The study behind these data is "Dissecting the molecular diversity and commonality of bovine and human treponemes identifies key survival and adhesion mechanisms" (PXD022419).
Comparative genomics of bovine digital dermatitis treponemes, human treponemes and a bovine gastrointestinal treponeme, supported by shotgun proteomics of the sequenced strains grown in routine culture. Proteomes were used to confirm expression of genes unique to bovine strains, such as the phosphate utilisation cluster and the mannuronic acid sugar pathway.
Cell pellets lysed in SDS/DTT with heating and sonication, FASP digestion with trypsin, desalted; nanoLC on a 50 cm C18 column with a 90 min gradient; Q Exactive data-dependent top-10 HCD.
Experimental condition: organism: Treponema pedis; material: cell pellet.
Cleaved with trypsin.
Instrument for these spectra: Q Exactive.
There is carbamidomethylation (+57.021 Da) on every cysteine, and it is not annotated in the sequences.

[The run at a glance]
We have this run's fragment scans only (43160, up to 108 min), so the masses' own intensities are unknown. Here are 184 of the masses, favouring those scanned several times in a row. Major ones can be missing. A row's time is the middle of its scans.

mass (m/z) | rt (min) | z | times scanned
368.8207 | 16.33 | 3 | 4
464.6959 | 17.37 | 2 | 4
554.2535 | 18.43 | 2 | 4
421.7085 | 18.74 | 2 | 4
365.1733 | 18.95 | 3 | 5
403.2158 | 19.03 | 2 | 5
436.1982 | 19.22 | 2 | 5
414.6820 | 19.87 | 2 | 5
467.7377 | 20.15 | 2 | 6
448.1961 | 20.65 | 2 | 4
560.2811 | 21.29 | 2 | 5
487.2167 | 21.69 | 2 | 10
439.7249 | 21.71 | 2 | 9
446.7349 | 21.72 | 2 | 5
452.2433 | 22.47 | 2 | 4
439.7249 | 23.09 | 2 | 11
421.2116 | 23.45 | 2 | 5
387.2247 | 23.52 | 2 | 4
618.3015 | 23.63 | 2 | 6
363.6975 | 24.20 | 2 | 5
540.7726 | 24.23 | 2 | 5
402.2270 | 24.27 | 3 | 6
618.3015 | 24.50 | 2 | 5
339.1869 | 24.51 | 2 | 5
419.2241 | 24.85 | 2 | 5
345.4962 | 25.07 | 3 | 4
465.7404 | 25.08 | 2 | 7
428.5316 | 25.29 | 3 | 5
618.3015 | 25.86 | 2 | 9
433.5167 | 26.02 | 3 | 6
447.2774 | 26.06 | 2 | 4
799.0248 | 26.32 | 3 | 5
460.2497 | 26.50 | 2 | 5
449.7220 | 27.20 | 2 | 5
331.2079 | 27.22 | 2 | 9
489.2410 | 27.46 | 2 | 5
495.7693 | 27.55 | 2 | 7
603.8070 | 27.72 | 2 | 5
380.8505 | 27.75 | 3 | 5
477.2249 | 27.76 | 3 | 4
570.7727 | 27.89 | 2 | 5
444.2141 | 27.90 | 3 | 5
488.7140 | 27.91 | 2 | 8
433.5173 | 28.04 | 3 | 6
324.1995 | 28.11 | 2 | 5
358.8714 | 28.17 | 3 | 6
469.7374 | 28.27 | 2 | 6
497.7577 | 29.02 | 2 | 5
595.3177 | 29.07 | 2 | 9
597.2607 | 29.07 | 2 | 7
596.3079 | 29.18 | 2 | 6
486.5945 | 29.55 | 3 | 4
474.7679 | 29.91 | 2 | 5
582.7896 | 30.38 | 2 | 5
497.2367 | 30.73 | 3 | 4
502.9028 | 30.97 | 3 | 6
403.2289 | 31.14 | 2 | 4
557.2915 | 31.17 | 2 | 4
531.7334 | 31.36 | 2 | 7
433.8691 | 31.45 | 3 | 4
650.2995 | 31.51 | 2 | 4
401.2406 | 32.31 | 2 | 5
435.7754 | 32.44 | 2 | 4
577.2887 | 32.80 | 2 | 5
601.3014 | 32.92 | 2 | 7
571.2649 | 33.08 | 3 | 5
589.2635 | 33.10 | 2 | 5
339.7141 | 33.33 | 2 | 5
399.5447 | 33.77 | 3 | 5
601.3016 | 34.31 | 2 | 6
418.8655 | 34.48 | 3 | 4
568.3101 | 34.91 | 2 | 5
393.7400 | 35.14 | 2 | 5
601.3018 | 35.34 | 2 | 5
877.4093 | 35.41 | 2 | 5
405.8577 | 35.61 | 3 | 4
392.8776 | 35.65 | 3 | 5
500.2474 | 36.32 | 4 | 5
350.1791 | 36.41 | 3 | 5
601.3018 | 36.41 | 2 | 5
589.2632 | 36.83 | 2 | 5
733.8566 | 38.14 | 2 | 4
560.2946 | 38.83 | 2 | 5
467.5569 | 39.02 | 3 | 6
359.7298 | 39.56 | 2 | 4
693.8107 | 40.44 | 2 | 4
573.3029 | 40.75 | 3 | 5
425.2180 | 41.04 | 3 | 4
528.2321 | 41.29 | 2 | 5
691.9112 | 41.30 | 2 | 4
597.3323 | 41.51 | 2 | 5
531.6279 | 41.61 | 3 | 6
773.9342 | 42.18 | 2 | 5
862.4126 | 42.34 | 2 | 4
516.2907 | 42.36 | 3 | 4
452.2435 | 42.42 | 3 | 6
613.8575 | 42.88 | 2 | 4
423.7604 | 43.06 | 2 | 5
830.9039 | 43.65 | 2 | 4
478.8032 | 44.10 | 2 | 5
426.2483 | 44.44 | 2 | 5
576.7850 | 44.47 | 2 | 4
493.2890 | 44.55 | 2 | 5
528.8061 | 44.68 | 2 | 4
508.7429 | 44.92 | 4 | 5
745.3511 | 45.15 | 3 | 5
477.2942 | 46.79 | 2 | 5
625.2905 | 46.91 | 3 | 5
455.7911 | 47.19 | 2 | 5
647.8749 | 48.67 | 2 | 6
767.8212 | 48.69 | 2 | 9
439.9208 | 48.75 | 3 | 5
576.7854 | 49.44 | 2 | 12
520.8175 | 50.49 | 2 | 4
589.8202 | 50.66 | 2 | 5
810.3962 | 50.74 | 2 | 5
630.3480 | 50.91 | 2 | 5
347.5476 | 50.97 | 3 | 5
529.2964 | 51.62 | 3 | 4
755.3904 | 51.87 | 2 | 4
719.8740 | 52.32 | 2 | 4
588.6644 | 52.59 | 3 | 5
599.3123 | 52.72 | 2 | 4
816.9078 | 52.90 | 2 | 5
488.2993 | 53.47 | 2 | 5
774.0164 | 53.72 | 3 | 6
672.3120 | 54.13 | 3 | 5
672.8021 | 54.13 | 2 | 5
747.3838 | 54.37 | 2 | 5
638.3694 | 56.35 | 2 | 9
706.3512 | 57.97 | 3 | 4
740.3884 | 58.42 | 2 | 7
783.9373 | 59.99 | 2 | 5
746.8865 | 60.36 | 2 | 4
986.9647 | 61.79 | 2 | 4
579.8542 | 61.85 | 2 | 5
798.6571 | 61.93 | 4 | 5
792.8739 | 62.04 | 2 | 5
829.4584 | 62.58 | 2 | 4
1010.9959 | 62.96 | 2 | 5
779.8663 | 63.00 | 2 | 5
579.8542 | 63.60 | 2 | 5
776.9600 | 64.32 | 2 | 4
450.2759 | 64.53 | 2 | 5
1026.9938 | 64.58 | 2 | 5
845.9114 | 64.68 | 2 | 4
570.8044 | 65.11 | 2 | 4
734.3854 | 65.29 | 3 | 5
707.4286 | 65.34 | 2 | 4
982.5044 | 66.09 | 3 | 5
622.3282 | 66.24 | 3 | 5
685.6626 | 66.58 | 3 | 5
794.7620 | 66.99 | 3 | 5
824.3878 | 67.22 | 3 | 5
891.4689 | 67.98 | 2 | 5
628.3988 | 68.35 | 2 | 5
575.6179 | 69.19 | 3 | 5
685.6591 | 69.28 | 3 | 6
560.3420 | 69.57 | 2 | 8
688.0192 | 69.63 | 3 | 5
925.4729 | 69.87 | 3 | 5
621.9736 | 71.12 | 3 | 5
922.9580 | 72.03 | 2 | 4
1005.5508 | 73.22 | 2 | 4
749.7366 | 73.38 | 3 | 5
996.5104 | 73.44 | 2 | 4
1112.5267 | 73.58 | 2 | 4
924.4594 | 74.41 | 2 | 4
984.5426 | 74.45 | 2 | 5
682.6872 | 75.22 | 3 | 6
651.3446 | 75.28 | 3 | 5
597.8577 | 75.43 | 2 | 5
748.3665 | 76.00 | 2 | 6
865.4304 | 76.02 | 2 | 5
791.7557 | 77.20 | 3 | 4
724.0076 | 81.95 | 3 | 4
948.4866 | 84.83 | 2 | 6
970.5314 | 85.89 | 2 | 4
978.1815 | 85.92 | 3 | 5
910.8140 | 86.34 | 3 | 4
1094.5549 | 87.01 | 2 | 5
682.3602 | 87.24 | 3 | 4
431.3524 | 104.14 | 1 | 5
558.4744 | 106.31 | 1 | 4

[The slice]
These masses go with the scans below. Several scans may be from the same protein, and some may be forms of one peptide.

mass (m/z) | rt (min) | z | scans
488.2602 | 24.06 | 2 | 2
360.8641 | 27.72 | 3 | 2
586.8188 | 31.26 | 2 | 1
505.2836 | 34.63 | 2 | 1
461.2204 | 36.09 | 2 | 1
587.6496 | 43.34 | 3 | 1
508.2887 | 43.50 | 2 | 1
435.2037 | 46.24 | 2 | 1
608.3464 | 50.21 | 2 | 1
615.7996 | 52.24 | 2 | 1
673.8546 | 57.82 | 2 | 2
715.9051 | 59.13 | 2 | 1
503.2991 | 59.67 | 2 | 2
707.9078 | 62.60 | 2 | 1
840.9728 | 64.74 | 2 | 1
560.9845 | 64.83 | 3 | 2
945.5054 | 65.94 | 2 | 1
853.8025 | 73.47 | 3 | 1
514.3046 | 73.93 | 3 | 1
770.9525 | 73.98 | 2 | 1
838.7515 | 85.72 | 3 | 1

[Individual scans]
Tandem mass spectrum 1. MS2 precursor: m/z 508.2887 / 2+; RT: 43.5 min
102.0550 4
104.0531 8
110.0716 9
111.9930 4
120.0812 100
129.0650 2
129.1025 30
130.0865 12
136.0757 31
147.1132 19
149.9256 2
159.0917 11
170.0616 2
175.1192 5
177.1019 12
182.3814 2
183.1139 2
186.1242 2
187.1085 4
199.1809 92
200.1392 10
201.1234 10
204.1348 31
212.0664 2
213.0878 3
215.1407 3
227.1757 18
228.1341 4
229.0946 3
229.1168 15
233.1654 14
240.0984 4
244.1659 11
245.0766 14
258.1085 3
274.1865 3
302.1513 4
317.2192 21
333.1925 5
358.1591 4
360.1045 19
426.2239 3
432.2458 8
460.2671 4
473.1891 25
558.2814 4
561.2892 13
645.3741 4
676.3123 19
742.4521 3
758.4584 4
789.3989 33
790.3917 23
Call: LILDEDLGK (almost certain, 99%)
From: Uncharacterized protein (TPE_1098, S6A8C6, Treponema pedis)
Peak annotations: y1 = 147.1132, y2 = 204.1348, y3 = 317.2192, y4 = 432.2458, y5 = 561.2892, y6 = 676.3123, y7 = 789.3989, b2 = 227.1757, y1-H2O = 129.1025, y1-NH3 = 130.0865, y2-H2O = 186.1242, y2-NH3 = 187.1085, a2 = 199.1809, internal-LDE = 358.1591, internal-DED = 360.1045, internal-LDED = 473.1891, imm(E) = 102.0550

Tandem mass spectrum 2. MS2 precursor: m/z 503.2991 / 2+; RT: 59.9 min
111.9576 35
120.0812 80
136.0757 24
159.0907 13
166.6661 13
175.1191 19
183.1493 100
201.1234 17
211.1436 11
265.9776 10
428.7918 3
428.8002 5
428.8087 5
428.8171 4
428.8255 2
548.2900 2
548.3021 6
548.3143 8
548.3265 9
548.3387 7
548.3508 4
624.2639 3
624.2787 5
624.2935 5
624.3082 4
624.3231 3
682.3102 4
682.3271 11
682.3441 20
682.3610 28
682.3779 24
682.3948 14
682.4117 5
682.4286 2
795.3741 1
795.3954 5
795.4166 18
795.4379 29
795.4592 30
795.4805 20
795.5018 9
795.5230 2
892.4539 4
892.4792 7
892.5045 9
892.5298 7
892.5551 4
Call: IPLNVFFR (highly likely, 95%)
From: Uncharacterized protein (TPE_1098, S6A8C6, Treponema pedis)
Peak annotations: y1 = 175.1191, y5 = 682.3610, y6 = 795.4592, y7 = 892.5045, b2 = 211.1436, a2 = 183.1493, imm(F) = 120.0812

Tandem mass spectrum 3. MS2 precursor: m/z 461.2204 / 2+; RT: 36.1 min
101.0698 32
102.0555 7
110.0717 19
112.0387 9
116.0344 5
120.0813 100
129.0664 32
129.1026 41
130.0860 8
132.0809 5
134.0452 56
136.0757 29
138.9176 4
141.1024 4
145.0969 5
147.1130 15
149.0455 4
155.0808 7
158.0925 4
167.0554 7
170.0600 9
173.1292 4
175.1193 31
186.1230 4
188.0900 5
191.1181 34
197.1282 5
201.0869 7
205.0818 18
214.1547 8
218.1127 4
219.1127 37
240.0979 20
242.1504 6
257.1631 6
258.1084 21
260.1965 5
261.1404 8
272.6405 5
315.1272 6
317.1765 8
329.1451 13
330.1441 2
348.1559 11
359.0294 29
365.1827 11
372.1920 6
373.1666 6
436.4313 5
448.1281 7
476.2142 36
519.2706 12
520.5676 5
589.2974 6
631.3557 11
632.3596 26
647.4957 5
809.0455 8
Call: FAEQIQAD (almost certain, 99%)
From: Large ribosomal subunit protein uL16 (rplP, S6A980, Treponema pedis)
Peak annotations: y1 = 134.0452, y2 = 205.0818, b2 = 219.1127, b3 = 348.1559, b4 = 476.2142, b5 = 589.2974, y1-H2O = 116.0344, y3-H2O = 315.1272, b3-H2O = 330.1441, a2 = 191.1181, internal-AEQ = 329.1451, imm(Q) = 101.0698, imm(E) = 102.0555, imm(F) = 120.0813

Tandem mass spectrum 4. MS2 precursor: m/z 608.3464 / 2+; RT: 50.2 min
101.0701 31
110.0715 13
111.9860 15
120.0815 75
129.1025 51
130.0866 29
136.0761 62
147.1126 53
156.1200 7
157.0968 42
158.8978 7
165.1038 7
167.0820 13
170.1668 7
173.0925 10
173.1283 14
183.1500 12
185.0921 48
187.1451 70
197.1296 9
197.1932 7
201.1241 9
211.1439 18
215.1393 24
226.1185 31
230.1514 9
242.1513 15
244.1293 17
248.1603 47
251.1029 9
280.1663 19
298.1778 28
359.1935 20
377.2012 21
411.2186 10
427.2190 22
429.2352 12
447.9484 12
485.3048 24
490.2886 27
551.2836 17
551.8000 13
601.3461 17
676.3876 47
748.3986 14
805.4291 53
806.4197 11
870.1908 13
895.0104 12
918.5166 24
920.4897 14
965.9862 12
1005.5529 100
Call: IPSIESVIETK (almost certain, 99%)
From: DEAD/DEAH box helicase (TPE_2131, S5ZW85, Treponema pedis)
Peak annotations: y1 = 147.1126, y2 = 248.1603, y3 = 377.2012, y4 = 490.2886, y6 = 676.3876, y7 = 805.4291, y8 = 918.5166, y9 = 1005.5529, y10++ = 551.8000, b2 = 211.1439, b3 = 298.1778, y1-H2O = 129.1025, y1-NH3 = 130.0866, y2-H2O = 230.1514, y3-H2O = 359.1935, b3-H2O = 280.1663, a2 = 183.1500, internal-PSIE = 427.2190, internal-IESV = 429.2352

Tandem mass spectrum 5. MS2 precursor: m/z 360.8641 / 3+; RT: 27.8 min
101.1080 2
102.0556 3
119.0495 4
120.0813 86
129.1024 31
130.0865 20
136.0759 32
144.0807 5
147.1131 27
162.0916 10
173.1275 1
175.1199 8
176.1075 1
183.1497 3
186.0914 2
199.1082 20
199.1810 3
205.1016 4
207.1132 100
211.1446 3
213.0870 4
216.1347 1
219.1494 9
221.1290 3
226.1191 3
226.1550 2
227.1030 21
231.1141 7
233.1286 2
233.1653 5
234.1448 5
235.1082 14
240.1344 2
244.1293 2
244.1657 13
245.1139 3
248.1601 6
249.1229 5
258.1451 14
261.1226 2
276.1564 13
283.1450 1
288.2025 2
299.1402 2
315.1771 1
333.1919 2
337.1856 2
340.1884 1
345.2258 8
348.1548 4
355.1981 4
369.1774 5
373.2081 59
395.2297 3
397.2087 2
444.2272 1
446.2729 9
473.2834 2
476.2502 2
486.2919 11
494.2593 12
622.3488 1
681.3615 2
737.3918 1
Call: VFPDKPYSK (almost certain, 99%)
From: Large ribosomal subunit protein uL16 (rplP, S6A980, Treponema pedis)
Peak annotations: y1 = 147.1131, y2 = 234.1448, y3 = 397.2087, y3++ = 199.1082, y4 = 494.2593, y1-H2O = 129.1024, y1-NH3 = 130.0865, y2-H2O = 216.1347, y4-H2O = 476.2502, a2 = 219.1494, internal-PYS = 348.1548, imm(K) = 101.1080, imm(F) = 120.0813, imm(Y) = 136.0759

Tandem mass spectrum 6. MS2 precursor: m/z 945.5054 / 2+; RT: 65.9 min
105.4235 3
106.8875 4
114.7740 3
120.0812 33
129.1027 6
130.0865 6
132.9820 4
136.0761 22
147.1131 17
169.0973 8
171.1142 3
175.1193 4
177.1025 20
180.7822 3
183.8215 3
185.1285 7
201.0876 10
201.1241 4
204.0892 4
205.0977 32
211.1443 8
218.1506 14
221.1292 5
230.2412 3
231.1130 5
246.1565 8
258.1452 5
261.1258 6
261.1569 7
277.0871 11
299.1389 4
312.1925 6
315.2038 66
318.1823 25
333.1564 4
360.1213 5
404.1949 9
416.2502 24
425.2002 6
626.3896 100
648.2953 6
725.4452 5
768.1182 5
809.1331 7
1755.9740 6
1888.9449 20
Call: GFLAEVDTNFAVPLTPAK (highly likely, 90%)
From: Uncharacterized protein (TPE_1098, S6A8C6, Treponema pedis)
Peak annotations: y1 = 147.1131, y2 = 218.1506, y3 = 315.2038, y4 = 416.2502, y6 = 626.3896, b2 = 205.0977, b3 = 318.1823, y1-H2O = 129.1027, y1-NH3 = 130.0865, y2-NH3 = 201.1241, a2 = 177.1025, internal-PA = 169.0973, internal-AV = 171.1142, internal-LA = 185.1285, internal-AE = 201.0876, internal-PL = 211.1443, internal-PLT = 312.1925, internal-NFA = 333.1564, imm(F) = 120.0812

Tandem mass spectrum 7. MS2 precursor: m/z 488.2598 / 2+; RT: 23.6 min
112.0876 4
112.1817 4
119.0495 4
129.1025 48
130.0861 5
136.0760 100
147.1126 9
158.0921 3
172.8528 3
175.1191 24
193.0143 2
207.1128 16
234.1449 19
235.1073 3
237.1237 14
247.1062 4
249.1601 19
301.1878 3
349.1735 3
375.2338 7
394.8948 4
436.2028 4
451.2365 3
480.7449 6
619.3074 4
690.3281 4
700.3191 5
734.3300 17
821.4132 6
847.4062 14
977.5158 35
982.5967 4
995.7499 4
Call: KLDEDSLR (highly likely, 95%)
From: DEAD/DEAH box helicase (TPE_2131, S5ZW85, Treponema pedis)
Peak annotations: y1 = 175.1191, y3 = 375.2338, y5 = 619.3074, y6 = 734.3300, y7 = 847.4062, y1-NH3 = 158.0921, y4-NH3++ = 237.1237, imm(R-NH3) = 112.0876

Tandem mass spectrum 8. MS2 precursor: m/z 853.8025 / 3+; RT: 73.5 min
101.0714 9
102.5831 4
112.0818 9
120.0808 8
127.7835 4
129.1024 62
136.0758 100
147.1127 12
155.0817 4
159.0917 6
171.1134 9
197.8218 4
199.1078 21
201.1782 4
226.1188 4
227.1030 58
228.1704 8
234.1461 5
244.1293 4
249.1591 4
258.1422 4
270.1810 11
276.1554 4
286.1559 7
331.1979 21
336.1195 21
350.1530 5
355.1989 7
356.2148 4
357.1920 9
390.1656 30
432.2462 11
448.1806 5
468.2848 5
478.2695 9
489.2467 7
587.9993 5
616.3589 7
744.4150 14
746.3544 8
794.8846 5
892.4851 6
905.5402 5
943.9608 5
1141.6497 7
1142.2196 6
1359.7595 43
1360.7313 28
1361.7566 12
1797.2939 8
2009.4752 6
Call: GAPEYWVAVVKPGTVIFELAGVEK (highly likely, 90%)
From: Large ribosomal subunit protein uL16 (rplP, S6A980, Treponema pedis)
Peak annotations: y1 = 147.1127, y2 = 276.1554, y4 = 432.2462, y6 = 616.3589, y8 = 892.4851, y13 = 1359.7595, y14++ = 744.4150, b3 = 226.1188, y1-H2O = 129.1024, y2-H2O = 258.1422, a2 = 101.0714, internal-VAV = 270.1810, internal-PGTV = 355.1989, internal-WVA = 357.1920, internal-PEY = 390.1656, internal-PGTVI = 468.2848, internal-PEYWVA = 746.3544, imm(F) = 120.0808, imm(Y) = 136.0758, imm(W) = 159.0917

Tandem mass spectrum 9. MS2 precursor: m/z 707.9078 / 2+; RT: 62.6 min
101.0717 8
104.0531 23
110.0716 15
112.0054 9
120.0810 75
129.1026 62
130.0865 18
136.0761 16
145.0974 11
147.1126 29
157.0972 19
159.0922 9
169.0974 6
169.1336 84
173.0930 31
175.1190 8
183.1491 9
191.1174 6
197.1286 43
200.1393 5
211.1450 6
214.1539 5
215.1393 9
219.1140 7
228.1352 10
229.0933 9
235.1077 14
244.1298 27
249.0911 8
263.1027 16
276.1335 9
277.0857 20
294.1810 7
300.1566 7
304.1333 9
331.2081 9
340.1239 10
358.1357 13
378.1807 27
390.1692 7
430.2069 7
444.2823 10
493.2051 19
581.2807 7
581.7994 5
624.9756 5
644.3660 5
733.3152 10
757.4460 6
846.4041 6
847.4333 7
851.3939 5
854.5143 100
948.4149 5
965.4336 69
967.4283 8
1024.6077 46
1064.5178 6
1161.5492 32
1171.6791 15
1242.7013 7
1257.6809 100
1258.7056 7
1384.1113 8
Call: TAAFGLPLVQELR (almost certain, 99%)
From: DEAD/DEAH box helicase (TPE_2131, S5ZW85, Treponema pedis)
Peak annotations: y1 = 175.1190, y5 = 644.3660, y6 = 757.4460, y7 = 854.5143, y9 = 1024.6077, y10 = 1171.6791, y11 = 1242.7013, b2 = 173.0930, b3 = 244.1298, b5-H2O = 430.2069, a2 = 145.0974, internal-AFG = 276.1335, imm(Q) = 101.0717, imm(F) = 120.0810

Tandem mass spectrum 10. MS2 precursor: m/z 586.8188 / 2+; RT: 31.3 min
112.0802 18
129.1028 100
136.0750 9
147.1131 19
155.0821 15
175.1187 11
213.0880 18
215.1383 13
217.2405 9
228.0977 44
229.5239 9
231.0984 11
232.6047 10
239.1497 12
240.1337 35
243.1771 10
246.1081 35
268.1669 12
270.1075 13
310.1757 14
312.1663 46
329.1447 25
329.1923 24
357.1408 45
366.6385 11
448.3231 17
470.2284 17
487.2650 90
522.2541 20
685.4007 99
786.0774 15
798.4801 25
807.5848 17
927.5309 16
Call: SGTEIVVGTPGR (almost certain, 99%)
From: DEAD/DEAH box helicase (TPE_2131, S5ZW85, Treponema pedis)
Peak annotations: y1 = 175.1187, y3 = 329.1923, y5 = 487.2650, y7 = 685.4007, y8 = 798.4801, y9 = 927.5309, b3 = 246.1081, y3-NH3 = 312.1663, b3-H2O = 228.0977, b4-H2O = 357.1408, b5-H2O = 470.2284, internal-PG = 155.0821, internal-TE-H2O = 213.0880, internal-TE = 231.0984

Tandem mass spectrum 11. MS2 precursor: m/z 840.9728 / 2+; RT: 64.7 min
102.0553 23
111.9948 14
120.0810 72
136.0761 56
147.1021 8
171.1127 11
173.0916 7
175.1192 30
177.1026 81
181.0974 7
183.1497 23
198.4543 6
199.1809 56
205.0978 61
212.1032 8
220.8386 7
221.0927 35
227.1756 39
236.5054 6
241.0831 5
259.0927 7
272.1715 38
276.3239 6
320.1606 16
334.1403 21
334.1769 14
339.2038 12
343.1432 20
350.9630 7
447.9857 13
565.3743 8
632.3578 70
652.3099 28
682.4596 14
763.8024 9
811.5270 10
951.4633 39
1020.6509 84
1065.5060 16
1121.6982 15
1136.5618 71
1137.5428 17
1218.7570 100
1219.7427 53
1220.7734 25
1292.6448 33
Call: GFEEPTPIQILAIPR (almost certain, 99%)
From: DEAD/DEAH box helicase (TPE_2131, S5ZW85, Treponema pedis)
Peak annotations: y1 = 175.1192, y2 = 272.1715, y6 = 682.4596, y9 = 1020.6509, y10 = 1121.6982, y11 = 1218.7570, b2 = 205.0978, b3 = 334.1403, a2 = 177.1026, internal-PIQ = 339.2038, internal-PIQIL = 565.3743, imm(E) = 102.0553, imm(F) = 120.0810

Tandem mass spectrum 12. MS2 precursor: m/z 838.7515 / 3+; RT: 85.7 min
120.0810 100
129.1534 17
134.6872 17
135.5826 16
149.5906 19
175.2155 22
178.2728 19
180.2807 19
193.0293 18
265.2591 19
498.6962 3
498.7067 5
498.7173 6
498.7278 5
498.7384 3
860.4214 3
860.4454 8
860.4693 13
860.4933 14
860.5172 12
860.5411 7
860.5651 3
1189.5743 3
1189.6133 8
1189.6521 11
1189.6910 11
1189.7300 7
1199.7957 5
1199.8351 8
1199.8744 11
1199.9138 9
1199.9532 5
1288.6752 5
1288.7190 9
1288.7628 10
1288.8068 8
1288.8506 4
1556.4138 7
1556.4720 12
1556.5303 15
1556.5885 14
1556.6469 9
Call: CNSIDFGDFGLVSLEPFLLTNR (about even, 60%); something else (about even, 40%)
From: Large ribosomal subunit protein uL16 (rplP, S6A980, Treponema pedis), if the peptide is right
Peak annotations: y7 = 860.4933, y10 = 1189.6521, y11 = 1288.7190, imm(F) = 120.0810

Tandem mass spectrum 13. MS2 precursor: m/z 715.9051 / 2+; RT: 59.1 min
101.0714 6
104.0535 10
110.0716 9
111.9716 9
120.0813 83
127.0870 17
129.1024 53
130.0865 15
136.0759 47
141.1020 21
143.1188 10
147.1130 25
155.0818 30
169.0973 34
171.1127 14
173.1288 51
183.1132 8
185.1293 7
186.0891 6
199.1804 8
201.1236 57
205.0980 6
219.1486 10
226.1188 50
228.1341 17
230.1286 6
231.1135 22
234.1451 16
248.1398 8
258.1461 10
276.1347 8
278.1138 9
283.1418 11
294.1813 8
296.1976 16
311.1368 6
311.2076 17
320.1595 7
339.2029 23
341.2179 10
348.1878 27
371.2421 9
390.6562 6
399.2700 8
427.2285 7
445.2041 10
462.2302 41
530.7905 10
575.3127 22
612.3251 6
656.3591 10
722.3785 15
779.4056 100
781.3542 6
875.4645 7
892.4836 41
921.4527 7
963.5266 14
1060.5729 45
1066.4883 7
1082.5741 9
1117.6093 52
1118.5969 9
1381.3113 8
Call: ISIGPALGFLNSNK (almost certain, 99%)
From: Uncharacterized protein (TPE_1098, S6A8C6, Treponema pedis)
Peak annotations: y1 = 147.1130, y3 = 348.1878, y4 = 462.2302, y5 = 575.3127, y6 = 722.3785, y7 = 779.4056, y8 = 892.4836, y9 = 963.5266, y10 = 1060.5729, y10++ = 530.7905, y11 = 1117.6093, b2 = 201.1236, y1-H2O = 129.1024, y1-NH3 = 130.0865, y4-NH3 = 445.2041, y8-NH3 = 875.4645, b2-H2O = 183.1132, b3-H2O = 296.1976, a2 = 173.1288, internal-GP-CO = 127.0870, internal-PA-CO = 141.1020, internal-IG-CO = 143.1188, internal-GP = 155.0818, internal-PA = 169.0973, internal-IG = 171.1127, internal-AL = 185.1293, internal-GF = 205.0980, internal-GPA = 226.1188, internal-LN = 228.1341, internal-SIG = 258.1461, internal-IGPA = 339.2029, imm(F) = 120.0813

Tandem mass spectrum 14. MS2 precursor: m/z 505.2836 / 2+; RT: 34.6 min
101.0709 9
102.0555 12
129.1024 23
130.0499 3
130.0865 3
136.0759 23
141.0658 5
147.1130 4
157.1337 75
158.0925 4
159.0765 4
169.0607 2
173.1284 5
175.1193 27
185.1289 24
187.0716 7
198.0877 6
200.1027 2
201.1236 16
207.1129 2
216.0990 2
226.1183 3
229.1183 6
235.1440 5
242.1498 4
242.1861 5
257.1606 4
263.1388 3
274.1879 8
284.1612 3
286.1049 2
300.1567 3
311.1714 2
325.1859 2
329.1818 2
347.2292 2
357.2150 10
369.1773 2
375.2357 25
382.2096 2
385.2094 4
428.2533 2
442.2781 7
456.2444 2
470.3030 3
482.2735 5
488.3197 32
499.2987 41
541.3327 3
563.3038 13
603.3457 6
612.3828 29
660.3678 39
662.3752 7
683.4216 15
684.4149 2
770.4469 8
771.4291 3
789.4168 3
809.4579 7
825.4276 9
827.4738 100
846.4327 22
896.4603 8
Call: IAYVTDSIK (almost certain, 99%)
From: Uncharacterized protein (TPE_1098, S6A8C6, Treponema pedis)
Peak annotations: y1 = 147.1130, y3 = 347.2292, y5 = 563.3038, y6 = 662.3752, b2 = 185.1289, y1-H2O = 129.1024, y1-NH3 = 130.0865, y2-H2O = 242.1861, a2 = 157.1337, imm(Y) = 136.0759

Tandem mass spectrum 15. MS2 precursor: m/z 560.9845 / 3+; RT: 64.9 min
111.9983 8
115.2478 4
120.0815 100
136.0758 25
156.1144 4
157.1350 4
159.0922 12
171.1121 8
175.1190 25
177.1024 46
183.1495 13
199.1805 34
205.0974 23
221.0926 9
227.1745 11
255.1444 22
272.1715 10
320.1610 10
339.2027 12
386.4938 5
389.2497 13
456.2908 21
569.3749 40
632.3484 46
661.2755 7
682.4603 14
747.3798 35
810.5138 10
Same neutral mass as scan 11, at another charge and at about the same time. Recurring here: scan 11's b2, y1, y2 and y6.
Call: GFEEPTPIQILAIPR (almost certain, 99%)
From: DEAD/DEAH box helicase (TPE_2131, S5ZW85, Treponema pedis)
Peak annotations: y1 = 175.1190, y2 = 272.1715, y4 = 456.2908, y5 = 569.3749, y6 = 682.4603, y7 = 810.5138, b2 = 205.0974, b6 = 661.2755, y2-NH3 = 255.1444, a2 = 177.1024, internal-IL-CO = 199.1805, internal-IL = 227.1745, internal-PIQ = 339.2027, imm(F) = 120.0815

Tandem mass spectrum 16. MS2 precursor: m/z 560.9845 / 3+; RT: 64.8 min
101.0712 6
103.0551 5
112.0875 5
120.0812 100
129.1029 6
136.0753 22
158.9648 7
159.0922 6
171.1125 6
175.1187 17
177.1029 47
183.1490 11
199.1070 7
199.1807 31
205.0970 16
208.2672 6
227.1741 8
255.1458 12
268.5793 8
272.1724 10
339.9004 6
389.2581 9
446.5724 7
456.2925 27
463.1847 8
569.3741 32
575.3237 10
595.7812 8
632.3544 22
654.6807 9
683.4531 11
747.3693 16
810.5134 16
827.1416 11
Same precursor as scan 15 and at about the same time. Recurring here: scan 15's b2, y1, y2, y4, y5 and y7.
Call: GFEEPTPIQILAIPR (almost certain, 99%)
From: DEAD/DEAH box helicase (TPE_2131, S5ZW85, Treponema pedis)
Peak annotations: y1 = 175.1187, y2 = 272.1724, y4 = 456.2925, y5 = 569.3741, y7 = 810.5134, b2 = 205.0970, b4 = 463.1847, y2-NH3 = 255.1458, a2 = 177.1029, internal-PT-CO = 171.1125, internal-PT = 199.1070, internal-IL-CO = 199.1807, internal-IL = 227.1741, imm(Q) = 101.0712, imm(R-NH3) = 112.0875, imm(F) = 120.0812

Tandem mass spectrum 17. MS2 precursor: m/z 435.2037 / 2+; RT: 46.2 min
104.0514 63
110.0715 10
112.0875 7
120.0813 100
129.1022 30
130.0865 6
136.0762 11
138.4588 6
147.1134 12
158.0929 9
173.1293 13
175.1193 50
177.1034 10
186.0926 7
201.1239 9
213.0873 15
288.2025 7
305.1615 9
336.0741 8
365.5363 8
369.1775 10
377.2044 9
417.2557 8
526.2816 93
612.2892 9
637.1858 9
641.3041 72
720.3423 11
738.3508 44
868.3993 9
Call: MPDFGFR (highly likely, 95%)
From: Uncharacterized protein (TPE_1098, S6A8C6, Treponema pedis)
Peak annotations: y1 = 175.1193, y4 = 526.2816, y5 = 641.3041, y6 = 738.3508, y1-NH3 = 158.0929, y2-NH3 = 305.1615, y6-H2O = 720.3423, internal-PD = 213.0873, imm(M) = 104.0514, imm(R-NH3) = 112.0875, imm(F) = 120.0813

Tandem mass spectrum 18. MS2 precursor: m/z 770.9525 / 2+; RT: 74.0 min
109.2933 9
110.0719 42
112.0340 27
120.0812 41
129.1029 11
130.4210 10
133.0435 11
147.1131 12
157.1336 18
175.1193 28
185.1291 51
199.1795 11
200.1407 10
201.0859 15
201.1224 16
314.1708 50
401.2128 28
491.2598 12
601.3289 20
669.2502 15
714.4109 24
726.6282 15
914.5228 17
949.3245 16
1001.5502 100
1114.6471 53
Call: LAELLSSLLSIPER (almost certain, 99%)
From: DEAD/DEAH box helicase (TPE_2131, S5ZW85, Treponema pedis)
Peak annotations: y1 = 175.1193, y3 = 401.2128, y5 = 601.3289, y8 = 914.5228, y9 = 1001.5502, y10 = 1114.6471, b2 = 185.1291, b3 = 314.1708, b7 = 714.4109, a2 = 157.1336, internal-AE = 201.0859, internal-LS = 201.1224

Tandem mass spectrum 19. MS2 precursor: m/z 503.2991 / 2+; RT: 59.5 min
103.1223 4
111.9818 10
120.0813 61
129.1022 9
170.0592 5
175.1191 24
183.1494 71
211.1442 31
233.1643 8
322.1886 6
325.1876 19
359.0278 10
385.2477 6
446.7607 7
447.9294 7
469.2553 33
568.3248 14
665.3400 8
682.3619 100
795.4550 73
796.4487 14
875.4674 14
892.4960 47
The same precursor as scan 2 and at about the same time. Recurring here: that scan's b2, y1, y5, y6 and y7.
Call: IPLNVFFR (almost certain, 99%)
From: Uncharacterized protein (TPE_1098, S6A8C6, Treponema pedis)
Peak annotations: y1 = 175.1191, y2 = 322.1886, y3 = 469.2553, y4 = 568.3248, y5 = 682.3619, y6 = 795.4550, y7 = 892.4960, y7++ = 446.7607, b2 = 211.1442, y5-NH3 = 665.3400, y7-NH3 = 875.4674, a2 = 183.1494, internal-PLN = 325.1876, imm(F) = 120.0813

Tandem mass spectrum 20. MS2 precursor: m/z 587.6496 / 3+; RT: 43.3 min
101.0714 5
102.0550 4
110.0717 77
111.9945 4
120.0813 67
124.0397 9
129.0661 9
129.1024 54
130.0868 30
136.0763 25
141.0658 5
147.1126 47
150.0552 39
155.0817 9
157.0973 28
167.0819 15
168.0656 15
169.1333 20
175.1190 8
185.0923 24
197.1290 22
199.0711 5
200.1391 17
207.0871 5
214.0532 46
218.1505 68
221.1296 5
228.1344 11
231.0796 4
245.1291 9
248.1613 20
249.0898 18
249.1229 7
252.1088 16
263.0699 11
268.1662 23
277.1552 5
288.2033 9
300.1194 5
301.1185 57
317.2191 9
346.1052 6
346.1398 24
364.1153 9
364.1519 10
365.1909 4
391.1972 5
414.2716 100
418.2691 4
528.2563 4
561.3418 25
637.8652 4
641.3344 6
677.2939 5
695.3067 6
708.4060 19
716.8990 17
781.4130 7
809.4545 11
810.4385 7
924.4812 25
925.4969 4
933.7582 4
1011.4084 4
Call: AGAEGTAVSFIRPSEIR (highly likely, 90%)
From: DEAD/DEAH box helicase (TPE_2131, S5ZW85, Treponema pedis)
Peak annotations: y1 = 175.1190, y2 = 288.2033, y11++ = 637.8652, y13++ = 716.8990, b2 = 129.0661, a2 = 101.0714, imm(E) = 102.0550, imm(F) = 120.0813
Probable co-eluting peptide: TM[Oxidation]DTFFPVAK, 2+, precursor 586.79. Ions: y1 = 147.1126, y2 = 218.1505, b2 = 249.0898, y3 = 317.2191, b3 = 364.1153, y4 = 414.2716, y5 = 561.3418, y6 = 708.4060, y7 = 809.4545, y8 = 924.4812

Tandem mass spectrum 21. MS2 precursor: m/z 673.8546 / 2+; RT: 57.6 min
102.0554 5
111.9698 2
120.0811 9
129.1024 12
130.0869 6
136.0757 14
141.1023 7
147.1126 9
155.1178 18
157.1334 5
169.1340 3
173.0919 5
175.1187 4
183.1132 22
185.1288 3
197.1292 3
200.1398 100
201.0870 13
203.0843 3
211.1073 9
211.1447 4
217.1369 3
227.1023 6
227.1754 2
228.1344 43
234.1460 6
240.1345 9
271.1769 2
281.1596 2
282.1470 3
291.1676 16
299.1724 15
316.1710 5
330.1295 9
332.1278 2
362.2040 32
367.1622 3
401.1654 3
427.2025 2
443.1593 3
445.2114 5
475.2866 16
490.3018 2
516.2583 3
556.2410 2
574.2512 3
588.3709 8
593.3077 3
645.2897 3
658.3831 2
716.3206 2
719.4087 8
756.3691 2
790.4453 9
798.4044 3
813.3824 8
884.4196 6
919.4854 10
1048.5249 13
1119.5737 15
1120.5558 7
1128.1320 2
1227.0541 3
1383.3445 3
Call: NLAEEAMLLAGSK (almost certain, 99%)
From: Large ribosomal subunit protein uL16 (rplP, S6A980, Treponema pedis)
Peak annotations: y1 = 147.1126, y2 = 234.1460, y3 = 291.1676, y4 = 362.2040, y5 = 475.2866, y6 = 588.3709, y7 = 719.4087, y8 = 790.4453, y9 = 919.4854, y10 = 1048.5249, y11 = 1119.5737, b2 = 228.1344, b3 = 299.1724, y1-H2O = 129.1024, y1-NH3 = 130.0869, y10-NH3++ = 516.2583, b2-NH3 = 211.1073, b3-H2O = 281.1596, b3-NH3 = 282.1470, a2 = 200.1398, a3 = 271.1769, internal-LA-CO = 157.1334, internal-AE-CO = 173.0919, internal-LA = 185.1288, internal-AE = 201.0870, internal-AM = 203.0843, internal-LL = 227.1754, internal-AML = 316.1710, internal-AEE = 330.1295, internal-EAM = 332.1278, internal-AEEA = 401.1654, internal-EAML = 445.2114, imm(E) = 102.0554

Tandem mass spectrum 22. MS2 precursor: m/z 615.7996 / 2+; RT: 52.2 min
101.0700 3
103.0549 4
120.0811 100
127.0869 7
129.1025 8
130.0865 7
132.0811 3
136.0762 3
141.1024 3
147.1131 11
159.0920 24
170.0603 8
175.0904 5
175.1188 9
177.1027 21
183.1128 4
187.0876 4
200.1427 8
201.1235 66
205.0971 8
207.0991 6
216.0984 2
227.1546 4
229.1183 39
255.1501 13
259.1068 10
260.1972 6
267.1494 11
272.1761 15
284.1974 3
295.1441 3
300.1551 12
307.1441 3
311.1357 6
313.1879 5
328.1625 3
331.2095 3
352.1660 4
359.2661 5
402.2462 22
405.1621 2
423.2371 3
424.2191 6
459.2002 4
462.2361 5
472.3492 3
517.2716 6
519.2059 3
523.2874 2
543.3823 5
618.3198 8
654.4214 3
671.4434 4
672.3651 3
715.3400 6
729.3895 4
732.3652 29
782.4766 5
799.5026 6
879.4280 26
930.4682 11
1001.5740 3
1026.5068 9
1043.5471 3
Call: GFFFNTDAGVR (almost certain, 99%)
From: Uncharacterized protein (TPE_1098, S6A8C6, Treponema pedis)
Peak annotations: y1 = 175.1188, y3 = 331.2095, y4 = 402.2462, y5 = 517.2716, y6 = 618.3198, y7 = 732.3652, y8 = 879.4280, y9 = 1026.5068, b2 = 205.0971, b3 = 352.1660, y7-NH3 = 715.3400, b2-H2O = 187.0876, a2 = 177.1027, imm(F) = 120.0811
Probable co-eluting peptide: DLAMQQALVLK, 2+, precursor 615.35. Ions: y1 = 147.1131, b2 = 229.1183, y2 = 260.1972, b3 = 300.1551, y3 = 359.2661, y4 = 472.3492, y6 = 671.4434, y7 = 799.5026

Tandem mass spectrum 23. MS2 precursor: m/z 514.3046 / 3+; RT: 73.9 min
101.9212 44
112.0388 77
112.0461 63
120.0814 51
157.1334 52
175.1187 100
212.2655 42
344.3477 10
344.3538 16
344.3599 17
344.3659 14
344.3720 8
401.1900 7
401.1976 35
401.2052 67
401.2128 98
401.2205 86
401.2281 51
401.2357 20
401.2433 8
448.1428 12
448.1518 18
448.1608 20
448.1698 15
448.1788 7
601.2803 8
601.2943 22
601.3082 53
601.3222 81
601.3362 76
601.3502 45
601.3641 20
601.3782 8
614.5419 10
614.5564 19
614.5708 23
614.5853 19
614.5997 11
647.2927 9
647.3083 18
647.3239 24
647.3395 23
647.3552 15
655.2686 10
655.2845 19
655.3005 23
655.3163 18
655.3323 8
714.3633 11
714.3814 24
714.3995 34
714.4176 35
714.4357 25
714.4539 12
The same neutral mass as scan 18, at another charge and at about the same time. Recurring here: scan 18's b7, y1, y3 and y5.
Call: LAELLSSLLSIPER (highly likely, 90%)
From: DEAD/DEAH box helicase (TPE_2131, S5ZW85, Treponema pedis)
Peak annotations: y1 = 175.1187, y3 = 401.2128, y5 = 601.3362, y6 = 714.4176, b7 = 714.3995, a2 = 157.1334, internal-LLSS = 401.2357

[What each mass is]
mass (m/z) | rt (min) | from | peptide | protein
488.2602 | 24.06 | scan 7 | KLDEDSLR | DEAD/DEAH box helicase (S5ZW85)
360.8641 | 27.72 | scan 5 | VFPDKPYSK | rplP
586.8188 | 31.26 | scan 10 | SGTEIVVGTPGR | DEAD/DEAH box helicase (S5ZW85)
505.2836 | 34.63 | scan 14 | IAYVTDSIK | Uncharacterized protein (S6A8C6)
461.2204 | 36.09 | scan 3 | FAEQIQAD | rplP
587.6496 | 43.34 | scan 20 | AGAEGTAVSFIRPSEIR | DEAD/DEAH box helicase (S5ZW85)
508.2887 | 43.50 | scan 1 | LILDEDLGK | Uncharacterized protein (S6A8C6)
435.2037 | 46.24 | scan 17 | MPDFGFR | Uncharacterized protein (S6A8C6)
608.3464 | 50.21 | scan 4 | IPSIESVIETK | DEAD/DEAH box helicase (S5ZW85)
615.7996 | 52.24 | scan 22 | GFFFNTDAGVR | Uncharacterized protein (S6A8C6)
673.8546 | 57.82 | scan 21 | NLAEEAMLLAGSK | rplP
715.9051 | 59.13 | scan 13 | ISIGPALGFLNSNK | Uncharacterized protein (S6A8C6)
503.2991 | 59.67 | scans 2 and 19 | IPLNVFFR | Uncharacterized protein (S6A8C6)
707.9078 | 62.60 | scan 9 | TAAFGLPLVQELR | DEAD/DEAH box helicase (S5ZW85)
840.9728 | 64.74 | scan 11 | GFEEPTPIQILAIPR | DEAD/DEAH box helicase (S5ZW85)
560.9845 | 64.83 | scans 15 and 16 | GFEEPTPIQILAIPR | DEAD/DEAH box helicase (S5ZW85)
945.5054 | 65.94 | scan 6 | GFLAEVDTNFAVPLTPAK | Uncharacterized protein (S6A8C6)
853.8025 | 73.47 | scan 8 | GAPEYWVAVVKPGTVIFELAGVEK | rplP
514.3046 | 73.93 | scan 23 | LAELLSSLLSIPER | DEAD/DEAH box helicase (S5ZW85)
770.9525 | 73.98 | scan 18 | LAELLSSLLSIPER | DEAD/DEAH box helicase (S5ZW85)
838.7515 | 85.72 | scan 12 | CNSIDFGDFGLVSLEPFLLTNR (uncertain) | rplP, if the peptide is right

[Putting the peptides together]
- Scans 1, 2, 6, 13, 14, 17, 19 and 22: 7 peptides of Uncharacterized protein (TPE_1098, S6A8C6, Treponema pedis). These scans cover residues 45-60, 82-104, 128-145, 207-214 and 271-281 of its 286 residues.
- Scans 3, 5, 8 and 21: 4 peptides of Large ribosomal subunit protein uL16 (rplP, S6A980, Treponema pedis). These scans cover residues 68-76, 88-124 and 131-138 of its 138 residues. Scan 12 may belong here too.
- Scans 4, 7, 9, 10, 11, 15, 16, 18, 20 and 23: 7 peptides of DEAD/DEAH box helicase (TPE_2131, S5ZW85, Treponema pedis). These scans cover residues 22-36, 55-67, 121-132, 336-352, 370-380, 457-464 and 480-493 of its 595 residues.